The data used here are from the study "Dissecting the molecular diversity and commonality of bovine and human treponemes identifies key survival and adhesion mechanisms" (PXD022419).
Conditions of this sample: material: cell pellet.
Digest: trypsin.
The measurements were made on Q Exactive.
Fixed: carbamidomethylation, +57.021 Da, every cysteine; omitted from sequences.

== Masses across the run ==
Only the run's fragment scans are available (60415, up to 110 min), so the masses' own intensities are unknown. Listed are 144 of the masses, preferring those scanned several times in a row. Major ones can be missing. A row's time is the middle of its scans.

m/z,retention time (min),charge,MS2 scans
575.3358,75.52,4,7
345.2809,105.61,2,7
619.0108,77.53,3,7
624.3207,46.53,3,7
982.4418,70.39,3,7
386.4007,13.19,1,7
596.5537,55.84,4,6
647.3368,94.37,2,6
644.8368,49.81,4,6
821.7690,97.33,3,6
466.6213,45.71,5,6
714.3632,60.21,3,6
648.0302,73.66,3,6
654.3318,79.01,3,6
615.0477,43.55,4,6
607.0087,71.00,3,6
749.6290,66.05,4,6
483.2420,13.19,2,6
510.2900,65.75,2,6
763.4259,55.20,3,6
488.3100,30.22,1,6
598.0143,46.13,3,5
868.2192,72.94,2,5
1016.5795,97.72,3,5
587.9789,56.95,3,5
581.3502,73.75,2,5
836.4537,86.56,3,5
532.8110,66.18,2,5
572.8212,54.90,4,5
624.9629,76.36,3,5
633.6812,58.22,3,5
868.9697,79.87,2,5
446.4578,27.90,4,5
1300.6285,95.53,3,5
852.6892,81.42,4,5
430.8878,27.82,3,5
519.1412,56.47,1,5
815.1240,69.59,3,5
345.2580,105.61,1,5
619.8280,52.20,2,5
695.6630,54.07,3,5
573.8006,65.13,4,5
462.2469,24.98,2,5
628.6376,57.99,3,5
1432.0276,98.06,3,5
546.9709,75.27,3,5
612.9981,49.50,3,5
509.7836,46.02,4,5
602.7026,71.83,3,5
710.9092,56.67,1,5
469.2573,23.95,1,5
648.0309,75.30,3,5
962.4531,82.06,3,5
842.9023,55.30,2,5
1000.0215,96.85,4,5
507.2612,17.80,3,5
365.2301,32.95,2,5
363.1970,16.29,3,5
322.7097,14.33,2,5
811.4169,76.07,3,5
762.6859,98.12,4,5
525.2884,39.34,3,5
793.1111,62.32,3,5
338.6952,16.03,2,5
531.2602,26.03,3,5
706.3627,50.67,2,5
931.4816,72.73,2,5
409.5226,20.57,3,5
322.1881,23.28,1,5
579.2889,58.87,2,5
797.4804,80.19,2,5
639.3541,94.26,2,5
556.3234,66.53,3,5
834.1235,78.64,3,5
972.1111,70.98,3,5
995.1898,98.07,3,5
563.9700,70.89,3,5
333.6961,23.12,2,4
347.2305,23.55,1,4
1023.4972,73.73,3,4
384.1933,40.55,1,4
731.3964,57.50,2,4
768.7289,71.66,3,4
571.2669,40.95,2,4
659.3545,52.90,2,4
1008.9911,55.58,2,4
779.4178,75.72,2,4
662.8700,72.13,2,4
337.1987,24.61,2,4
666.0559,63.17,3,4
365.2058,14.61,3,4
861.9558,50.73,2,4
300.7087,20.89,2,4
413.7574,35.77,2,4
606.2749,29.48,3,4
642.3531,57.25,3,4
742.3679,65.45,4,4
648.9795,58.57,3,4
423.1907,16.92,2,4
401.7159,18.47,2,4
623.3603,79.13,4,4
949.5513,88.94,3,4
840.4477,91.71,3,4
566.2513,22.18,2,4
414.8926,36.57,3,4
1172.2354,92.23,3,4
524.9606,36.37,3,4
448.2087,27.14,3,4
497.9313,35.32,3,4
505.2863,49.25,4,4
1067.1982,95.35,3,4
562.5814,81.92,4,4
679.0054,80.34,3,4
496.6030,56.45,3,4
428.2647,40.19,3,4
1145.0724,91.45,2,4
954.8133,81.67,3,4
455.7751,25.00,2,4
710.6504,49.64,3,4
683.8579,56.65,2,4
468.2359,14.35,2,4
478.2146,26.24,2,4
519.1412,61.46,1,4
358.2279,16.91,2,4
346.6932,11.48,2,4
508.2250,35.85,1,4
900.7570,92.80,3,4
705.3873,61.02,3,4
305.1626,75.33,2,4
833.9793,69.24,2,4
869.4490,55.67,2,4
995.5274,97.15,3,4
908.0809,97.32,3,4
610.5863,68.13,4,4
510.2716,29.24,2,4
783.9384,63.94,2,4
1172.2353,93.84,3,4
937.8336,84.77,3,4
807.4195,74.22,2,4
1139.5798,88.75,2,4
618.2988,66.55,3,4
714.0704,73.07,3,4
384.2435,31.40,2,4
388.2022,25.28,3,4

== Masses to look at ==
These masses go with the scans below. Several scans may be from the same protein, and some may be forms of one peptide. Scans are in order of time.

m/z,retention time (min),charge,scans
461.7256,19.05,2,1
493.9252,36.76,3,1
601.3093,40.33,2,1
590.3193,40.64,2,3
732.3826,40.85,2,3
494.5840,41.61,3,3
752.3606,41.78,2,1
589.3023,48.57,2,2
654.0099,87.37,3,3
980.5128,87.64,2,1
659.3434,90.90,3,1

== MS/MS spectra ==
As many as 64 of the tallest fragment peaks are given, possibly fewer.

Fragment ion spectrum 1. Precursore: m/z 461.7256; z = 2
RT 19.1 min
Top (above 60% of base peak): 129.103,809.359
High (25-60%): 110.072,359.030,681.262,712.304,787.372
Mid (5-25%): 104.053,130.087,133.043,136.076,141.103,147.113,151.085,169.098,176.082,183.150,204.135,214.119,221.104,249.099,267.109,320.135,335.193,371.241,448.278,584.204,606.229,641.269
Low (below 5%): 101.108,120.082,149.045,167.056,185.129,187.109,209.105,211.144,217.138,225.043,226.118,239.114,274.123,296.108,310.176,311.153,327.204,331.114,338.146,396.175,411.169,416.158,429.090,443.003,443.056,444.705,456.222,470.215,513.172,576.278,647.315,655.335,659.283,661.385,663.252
Fragment matches:
- y(1) +K, 147.113
- y(2) +G, 204.135
- y(5) +YHD[Cation:Na], 641.269
- y(6) +A, 712.304
- y(7) +P, 809.359
- b(2) +LP, 211.144
- y(1)-H2O, 129.103
- y(1)-NH3, 130.087
- y(2)-NH3, 187.109
- y(7)-H2O^2+, 396.175
- a(2), 183.150
- internal-PAYHD[Cation:Na], 606.229
- internal-PAYHD[Cation:Na]G, 663.252
- imm K, 101.108
- imm H, 110.072
- imm Y, 136.076
First choice: LPAYHDGK, carrying a sodium ion in place of a proton (+21.982 Da) at an undetermined site, probability 0.90
Source protein: Alkyl hydroperoxide reductase C (ahpC, A0A0B7GXQ1, Treponema phagedenis)

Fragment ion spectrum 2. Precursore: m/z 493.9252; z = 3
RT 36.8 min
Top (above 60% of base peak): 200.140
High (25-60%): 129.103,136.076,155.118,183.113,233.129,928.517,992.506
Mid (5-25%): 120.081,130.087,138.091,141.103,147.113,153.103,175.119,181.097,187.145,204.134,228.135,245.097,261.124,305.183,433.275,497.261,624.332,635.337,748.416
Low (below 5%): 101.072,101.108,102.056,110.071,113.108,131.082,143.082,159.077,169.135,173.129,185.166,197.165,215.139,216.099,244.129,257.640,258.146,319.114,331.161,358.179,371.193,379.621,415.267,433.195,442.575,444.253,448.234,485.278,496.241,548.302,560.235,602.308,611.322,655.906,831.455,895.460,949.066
Fragment matches:
- y(1) +K, 147.113
- y(2) +G, 204.134
- y(3) +T, 305.183
- y(4) +K, 433.275
- y(5) +D, 548.302
- y(6) +S, 635.337
- y(7) +I, 748.416
- y(8) +M[Oxidation], 895.460
- y(8)^2+, 448.234
- y(9) +P, 992.506
- b(2) +NL, 228.135
- y(1)-H2O, 129.103
- y(1)-NH3, 130.087
- y(4)-H2O, 415.267
- y(8)-CH4SO, 831.455
- y(9)-CH4SO, 928.517
- a(2), 200.140
- internal-TG-CO, 131.082
- internal-TG, 159.077
- internal-PY-CO, 233.129
- internal-DK, 244.129
- internal-PM[Oxidation], 245.097
- internal-PY, 261.124
- internal-SDK, 331.161
- internal-PYP, 358.179
- imm K, 101.108
- imm Y, 136.076
First choice: NLPYPM[Oxidation]ISDKTGK, probability 0.99
Source protein: Alkyl hydroperoxide reductase C (ahpC, A0A0B7GXQ1, Treponema phagedenis)

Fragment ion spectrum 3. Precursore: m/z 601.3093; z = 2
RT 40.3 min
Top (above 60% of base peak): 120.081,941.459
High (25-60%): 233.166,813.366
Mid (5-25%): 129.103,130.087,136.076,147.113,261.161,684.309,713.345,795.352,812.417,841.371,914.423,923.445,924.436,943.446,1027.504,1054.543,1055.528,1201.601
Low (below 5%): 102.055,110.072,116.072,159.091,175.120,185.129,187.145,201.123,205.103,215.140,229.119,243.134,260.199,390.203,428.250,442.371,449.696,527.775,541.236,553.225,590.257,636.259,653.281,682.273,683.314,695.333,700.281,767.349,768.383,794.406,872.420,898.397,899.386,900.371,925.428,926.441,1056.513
Fragment matches:
- y(1) +K, 147.113
- y(2) +I, 260.199
- y(6), 713.345
- y(7) +V, 812.417
- y(8) +E, 941.459
- y(9) +I, 1054.543
- y(9)^2+, 527.775
- b(2) +FI, 261.161
- b(3) +E, 390.203
- b(7), 841.371
- y(1)-H2O, 129.103
- y(1)-NH3, 130.087
- y(6)-H2O, 695.333
- y(7)-H2O, 794.406
- y(8)-H2O, 923.445
- y(8)-NH3, 924.436
- a(2), 233.166
- internal-TI-CO, 187.145
- internal-EV-CO, 201.123
- internal-TI, 215.140
- internal-EV, 229.119
- internal-IE, 243.134
- imm E, 102.055
- imm F, 120.081
First choice: FIEVSNETIK with a sodium ion in place of a proton (+21.982 Da); the site is not settled, probability 0.90
Source protein: Alkyl hydroperoxide reductase C (ahpC, A0A0B7GXQ1, Treponema phagedenis)

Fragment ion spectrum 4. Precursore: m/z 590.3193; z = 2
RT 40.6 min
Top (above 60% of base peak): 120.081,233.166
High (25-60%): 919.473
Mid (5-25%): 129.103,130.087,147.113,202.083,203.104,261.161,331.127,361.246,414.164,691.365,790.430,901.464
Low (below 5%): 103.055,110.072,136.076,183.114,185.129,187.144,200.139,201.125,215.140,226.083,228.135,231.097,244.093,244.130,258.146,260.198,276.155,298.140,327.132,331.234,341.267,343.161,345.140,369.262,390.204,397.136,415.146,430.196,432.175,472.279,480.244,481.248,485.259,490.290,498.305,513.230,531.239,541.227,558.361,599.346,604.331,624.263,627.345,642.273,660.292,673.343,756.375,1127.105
Against scan 3, this peptide measures about 21.98 Da lighter. Shared peaks include that scan's b(2), b(3), y(1) and y(2). Shifted by that mass: that scan's y(6) to 691.365, y(7) to 790.430, y(8) to 919.473.
Fragment matches:
- y(1) +K, 147.113
- y(2) +I, 260.198
- y(3) +T, 361.246
- y(4) +E, 490.290
- y(5) +N, 604.331
- y(6) +S, 691.365
- y(7) +V, 790.430
- y(8) +E, 919.473
- b(2) +FI, 261.161
- b(3) +E, 390.204
- y(1)-H2O, 129.103
- y(1)-NH3, 130.087
- y(4)-H2O, 472.279
- y(8)-H2O, 901.464
- a(2), 233.166
- internal-TI-CO, 187.144
- internal-SN, 202.083
- internal-ET-CO, 203.104
- internal-TI, 215.140
- internal-NE-H2O, 226.083
- internal-ET, 231.097
- internal-NE, 244.093
- internal-NET-H2O, 327.132
- internal-SNE, 331.127
- internal-NET, 345.140
- internal-EVSN, 430.196
- internal-SNET, 432.175
- imm F, 120.081
First choice: FIEVSNETIK, probability 0.99
Source protein: Alkyl hydroperoxide reductase C (ahpC, A0A0B7GXQ1, Treponema phagedenis)

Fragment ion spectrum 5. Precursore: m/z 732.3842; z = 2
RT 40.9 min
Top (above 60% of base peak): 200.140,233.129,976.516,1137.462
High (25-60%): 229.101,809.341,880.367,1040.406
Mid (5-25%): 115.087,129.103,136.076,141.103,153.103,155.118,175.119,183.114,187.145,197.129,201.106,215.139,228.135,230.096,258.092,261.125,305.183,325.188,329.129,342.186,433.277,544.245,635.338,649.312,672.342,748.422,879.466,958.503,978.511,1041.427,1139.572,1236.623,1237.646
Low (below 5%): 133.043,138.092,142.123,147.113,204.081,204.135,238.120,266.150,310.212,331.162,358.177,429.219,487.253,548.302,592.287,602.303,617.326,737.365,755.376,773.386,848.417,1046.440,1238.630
Relative to scan 2, this peptide measures about 16.00 Da lighter. The peaks in common include scan 2's b(2), y(1), y(2), y(3), y(4), y(5), y(6) and y(7). Shifted by that mass: scan 2's y(8) to 879.466, y(9) to 976.516.
Fragment matches:
- y(1) +K, 147.113
- y(2) +G, 204.135
- y(3) +T, 305.183
- y(4) +K, 433.277
- y(5) +D, 548.302
- y(6) +S, 635.338
- y(7) +I, 748.422
- y(8) +M, 879.466
- y(9) +P, 976.516
- y(10) +Y, 1139.572
- y(11) +P, 1236.623
- b(2) +NL, 228.135
- b(3) +P, 325.188
- y(1)-H2O, 129.103
- y(6)-H2O, 617.326
- y(9)-H2O, 958.503
- a(2), 200.140
- internal-SDK, 331.162
- internal-PMI, 342.186
- internal-PYP, 358.177
- internal-PMIS, 429.219
- internal-PMISD, 544.245
- internal-PYPMI, 602.303
- internal-PMISDK, 672.342
- imm Y, 136.076
First choice: NLPYPMISDKTGK, probability 0.99
Source protein: Alkyl hydroperoxide reductase C (ahpC, A0A0B7GXQ1, Treponema phagedenis)
Likely also present: ITIPCACGGTMQR (2+), giving y(1) 175.119, b(2) 215.139, y(5) 592.287, y(6) 649.312, y(7) 809.341, y(9) 1040.406, y(10) 1137.462

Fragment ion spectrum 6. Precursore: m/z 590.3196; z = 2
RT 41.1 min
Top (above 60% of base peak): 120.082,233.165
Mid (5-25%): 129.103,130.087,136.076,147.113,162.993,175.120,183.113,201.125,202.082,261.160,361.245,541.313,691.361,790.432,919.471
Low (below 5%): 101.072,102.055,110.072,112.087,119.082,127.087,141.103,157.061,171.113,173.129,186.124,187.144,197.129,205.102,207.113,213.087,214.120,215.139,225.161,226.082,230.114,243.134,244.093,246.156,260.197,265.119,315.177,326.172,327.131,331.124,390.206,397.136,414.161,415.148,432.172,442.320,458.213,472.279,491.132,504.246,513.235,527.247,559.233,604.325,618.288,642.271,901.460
Same precursor as scan 4 and at about the same time. Shared peaks include scan 4's b(2), b(3), y(1), y(2), y(3), y(6), y(7) and y(8).
Fragment matches:
- y(1) +K, 147.113
- y(2) +I, 260.197
- y(3) +T, 361.245
- y(6) +SNE, 691.361
- y(7) +V, 790.432
- y(8) +E, 919.471
- b(2) +FI, 261.160
- b(3) +E, 390.206
- y(1)-H2O, 129.103
- y(1)-NH3, 130.087
- y(4)-H2O, 472.279
- y(8)-H2O, 901.460
- a(2), 233.165
- internal-TI-CO, 187.144
- internal-TI-H2O, 197.129
- internal-SN, 202.082
- internal-TI, 215.139
- internal-NE-H2O, 226.082
- internal-IE, 243.134
- internal-NE, 244.093
- internal-SNE, 331.124
- internal-SNET, 432.172
- imm E, 102.055
- imm F, 120.082
First choice: FIEVSNETIK, probability 0.99
Source protein: Alkyl hydroperoxide reductase C (ahpC, A0A0B7GXQ1, Treponema phagedenis)

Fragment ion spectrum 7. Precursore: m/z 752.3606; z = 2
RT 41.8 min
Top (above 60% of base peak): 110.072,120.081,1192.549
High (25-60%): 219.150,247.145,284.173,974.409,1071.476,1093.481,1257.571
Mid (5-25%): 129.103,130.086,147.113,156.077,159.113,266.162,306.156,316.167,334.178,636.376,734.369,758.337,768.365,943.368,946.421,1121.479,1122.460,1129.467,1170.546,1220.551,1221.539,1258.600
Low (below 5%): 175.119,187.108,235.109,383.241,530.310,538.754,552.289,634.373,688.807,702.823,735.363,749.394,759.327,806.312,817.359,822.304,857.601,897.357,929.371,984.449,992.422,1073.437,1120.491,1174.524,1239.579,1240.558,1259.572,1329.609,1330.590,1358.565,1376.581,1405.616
Fragment matches:
- y(1) +K, 147.113
- y(2) +H, 284.173
- y(3) +V, 383.241
- y(4) +F, 530.310
- y(6) +SE[Cation:Na], 768.365
- y(8) +TD, 984.449
- y(9) +S, 1071.476
- y(10) +V, 1170.546
- y(11) +S, 1257.571
- y(12)^2+ +F, 702.823
- b(2) +VF, 247.145
- b(3) +S, 334.178
- b(9), 974.409
- b(10) +F, 1121.479
- b(11) +V, 1220.551
- y(1)-H2O, 129.103
- y(1)-NH3, 130.086
- y(2)-H2O, 266.162
- y(11)-NH3, 1240.558
- b(3)-H2O, 316.167
- a(2), 219.150
- a(9), 946.421
- a(10), 1093.481
- a(11), 1192.549
- internal-SV-CO, 159.113
- internal-SV, 187.108
- internal-FS, 235.109
- imm H, 110.072
- imm F, 120.081
First choice: VFSVSTDSEFVHK, carrying a sodium ion in place of a proton (+21.982 Da) at an undetermined site, probability 0.90
Source protein: Alkyl hydroperoxide reductase C (ahpC, A0A0B7GXQ1, Treponema phagedenis)

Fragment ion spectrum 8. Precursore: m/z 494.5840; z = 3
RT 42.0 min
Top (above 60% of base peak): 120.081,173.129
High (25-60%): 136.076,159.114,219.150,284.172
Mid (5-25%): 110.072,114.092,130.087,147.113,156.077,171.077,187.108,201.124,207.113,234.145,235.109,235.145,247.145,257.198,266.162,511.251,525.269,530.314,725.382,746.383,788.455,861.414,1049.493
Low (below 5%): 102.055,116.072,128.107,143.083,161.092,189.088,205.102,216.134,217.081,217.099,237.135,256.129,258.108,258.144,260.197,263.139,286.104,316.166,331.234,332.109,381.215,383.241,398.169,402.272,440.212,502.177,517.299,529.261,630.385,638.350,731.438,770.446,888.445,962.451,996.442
Compared with scan 7, this peptide measures about 21.98 Da lighter. Shared peaks include that scan's b(2), y(1), y(2), y(3) and y(4). Moved by the same mass: scan 7's y(6) to 746.383, y(8) to 962.451, y(9) to 1049.493.
Fragment matches:
- y(1) +K, 147.113
- y(2) +H, 284.172
- y(3) +V, 383.241
- y(4) +F, 530.314
- y(6) +SE, 746.383
- y(7) +D, 861.414
- y(8) +T, 962.451
- y(9) +S, 1049.493
- b(2) +VF, 247.145
- y(1)-NH3, 130.087
- y(2)-H2O, 266.162
- b(3)-H2O, 316.166
- a(2), 219.150
- internal-DSE, 332.109
- imm E, 102.055
- imm H, 110.072
- imm F, 120.081
First choice: VFSVSTDSEFVHK, probability 0.99
Source protein: Alkyl hydroperoxide reductase C (ahpC, A0A0B7GXQ1, Treponema phagedenis)
Likely also present: SIGTIDAALK (2+), giving b(2) 201.124, b(3) 258.144, y(2) 260.197, y(3) 331.234, y(4) 402.272, y(5) 517.299, y(6) 630.385, y(8) 788.455

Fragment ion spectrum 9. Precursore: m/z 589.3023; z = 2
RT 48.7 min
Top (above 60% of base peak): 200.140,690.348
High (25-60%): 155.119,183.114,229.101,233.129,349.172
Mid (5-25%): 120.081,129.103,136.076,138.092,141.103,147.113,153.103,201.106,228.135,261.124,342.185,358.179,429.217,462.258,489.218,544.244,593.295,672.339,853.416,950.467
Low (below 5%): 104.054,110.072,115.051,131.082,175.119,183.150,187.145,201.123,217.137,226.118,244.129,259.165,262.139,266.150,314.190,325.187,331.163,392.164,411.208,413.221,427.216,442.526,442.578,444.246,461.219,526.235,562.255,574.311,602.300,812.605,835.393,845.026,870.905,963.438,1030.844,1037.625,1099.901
Against scan 5, the neutral mass is about 286.16 Da lighter. Recurring here: scan 5's b(2), b(3) and y(1). Shifted by that mass: scan 5's y(5) to 262.139 (y(2) here), y(6) to 349.172 (y(3) here), y(7) to 462.258 (y(4) here), y(8) to 593.295 (y(5) here), y(9) to 690.348 (y(6) here).
Fragment matches:
- y(1) +K, 147.113
- y(2) +D, 262.139
- y(3) +S, 349.172
- y(4) +I, 462.258
- y(5) +M, 593.295
- y(6) +P, 690.348
- y(7) +Y, 853.416
- y(7)^2+, 427.216
- y(8) +P, 950.467
- b(2) +NL, 228.135
- b(3) +P, 325.187
- y(1)-H2O, 129.103
- y(2)-H2O, 244.129
- y(3)-H2O, 331.163
- y(4)-H2O, 444.246
- y(6)-H2O, 672.339
- y(7)-H2O, 835.393
- a(2), 200.140
- internal-IS-H2O, 183.114
- internal-PM-CO, 201.106
- internal-IS, 201.123
- internal-PM, 229.101
- internal-PY-CO, 233.129
- internal-PY, 261.124
- internal-PMI, 342.185
- internal-PYP, 358.179
- internal-YPM, 392.164
- internal-PMIS, 429.217
- internal-PYPM, 489.218
- internal-PMISD, 544.244
- internal-PYPMI, 602.300
- imm M, 104.054
- imm Y, 136.076
First choice: NLPYPMISDK, probability 0.99
Source protein: Alkyl hydroperoxide reductase C (ahpC, A0A0B7GXQ1, Treponema phagedenis)

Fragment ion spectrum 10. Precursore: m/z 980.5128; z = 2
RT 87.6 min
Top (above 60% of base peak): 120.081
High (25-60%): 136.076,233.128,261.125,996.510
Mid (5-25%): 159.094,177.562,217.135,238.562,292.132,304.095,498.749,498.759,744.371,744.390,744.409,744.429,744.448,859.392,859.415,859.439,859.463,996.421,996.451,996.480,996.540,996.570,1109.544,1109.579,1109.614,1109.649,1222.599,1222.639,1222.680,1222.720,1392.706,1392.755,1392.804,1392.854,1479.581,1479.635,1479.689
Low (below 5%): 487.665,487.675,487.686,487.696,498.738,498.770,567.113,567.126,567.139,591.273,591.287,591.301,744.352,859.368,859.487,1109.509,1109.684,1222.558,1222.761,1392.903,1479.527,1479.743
Fragment matches:
- y(6), 744.409
- y(7) +D, 859.439
- y(8) +H, 996.510
- y(8)^2+, 498.759
- y(9) +I, 1109.579
- y(10) +L, 1222.680
- y(12) +GI, 1392.755
- imm F, 120.081
- imm W, 159.094
First choice: FADSFGILIHDAWQALR, probability 0.90
Source protein: Alkyl hydroperoxide reductase C (ahpC, A0A0B7GXQ1, Treponema phagedenis)

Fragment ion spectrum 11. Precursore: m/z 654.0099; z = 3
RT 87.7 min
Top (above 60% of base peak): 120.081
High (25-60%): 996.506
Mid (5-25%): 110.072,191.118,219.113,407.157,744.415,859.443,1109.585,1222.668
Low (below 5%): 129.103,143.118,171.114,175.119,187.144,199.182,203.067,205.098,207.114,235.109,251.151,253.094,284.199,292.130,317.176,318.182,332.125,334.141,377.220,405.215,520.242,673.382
Same neutral mass as scan 10, in a different charge state and at about the same time. Shared peaks include that scan's y(6), y(7), y(8), y(9) and y(10).
Fragment matches:
- y(1) +R, 175.119
- y(5), 673.382
- y(6) +A, 744.415
- y(7) +D, 859.443
- y(8) +H, 996.506
- y(9) +I, 1109.585
- y(10) +L, 1222.668
- b(2) +FA, 219.113
- b(3) +D, 334.141
- a(2), 191.118
- internal-GI-CO, 143.118
- internal-GI, 171.114
- internal-DS, 203.067
- internal-FG, 205.098
- internal-SF-CO, 207.114
- internal-SF, 235.109
- internal-IH, 251.151
- internal-HD, 253.094
- internal-GIL, 284.199
- internal-SFG, 292.130
- internal-FGI, 318.182
- internal-SFGI, 405.215
- internal-DSFG, 407.157
- imm H, 110.072
- imm F, 120.081
First choice: FADSFGILIHDAWQALR, probability 0.99
Source protein: Alkyl hydroperoxide reductase C (ahpC, A0A0B7GXQ1, Treponema phagedenis)

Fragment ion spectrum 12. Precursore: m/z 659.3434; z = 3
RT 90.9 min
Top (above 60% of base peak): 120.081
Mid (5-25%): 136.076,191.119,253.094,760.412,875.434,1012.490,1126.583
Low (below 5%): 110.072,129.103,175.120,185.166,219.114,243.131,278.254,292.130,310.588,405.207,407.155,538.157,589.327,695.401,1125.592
Fragment matches:
- y(1) +R, 175.120
- y(6), 760.412
- y(7) +D, 875.434
- y(8) +H, 1012.490
- y(9) +I, 1125.592
- b(2) +FA, 219.114
- a(2), 191.119
- internal-HD, 253.094
- internal-SFG, 292.130
- internal-DSFG, 407.155
- imm H, 110.072
- imm F, 120.081
First choice: FADSFGILIHDAW[Oxidation]QALR, probability 0.35
Source protein: Alkyl hydroperoxide reductase C (ahpC, A0A0B7GXQ1, Treponema phagedenis), if the peptide is right

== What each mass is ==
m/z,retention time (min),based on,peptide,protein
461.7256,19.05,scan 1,"LPAYHDGK plus a sodium ion in place of a proton (+21.982 Da), site not determined",ahpC
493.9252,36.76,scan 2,NLPYPM[Oxidation]ISDKTGK,ahpC
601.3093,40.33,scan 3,"FIEVSNETIK, carrying a sodium ion in place of a proton (+21.982 Da) at an undetermined site",ahpC
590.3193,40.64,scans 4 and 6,FIEVSNETIK,ahpC
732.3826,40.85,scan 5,NLPYPMISDKTGK,ahpC
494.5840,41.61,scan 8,VFSVSTDSEFVHK,ahpC
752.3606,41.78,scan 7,VFSVSTDSEFVHK + a sodium ion in place of a proton (+21.982 Da) (site open),ahpC
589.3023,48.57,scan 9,NLPYPMISDK,ahpC
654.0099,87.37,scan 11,FADSFGILIHDAWQALR,ahpC
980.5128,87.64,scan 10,FADSFGILIHDAWQALR,ahpC
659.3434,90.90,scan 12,FADSFGILIHDAW[Oxidation]QALR (only a guess),"ahpC, if the peptide is right"

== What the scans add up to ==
- Scans 1, 2, 3, 4, 5, 6, 7, 8, 9, 10 and 11: 6 peptides of Alkyl hydroperoxide reductase C (ahpC, A0A0B7GXQ1, Treponema phagedenis). These scans cover residues 16-33, 71-83 and 94-123 of its 190 residues. Scan 12 may belong here too.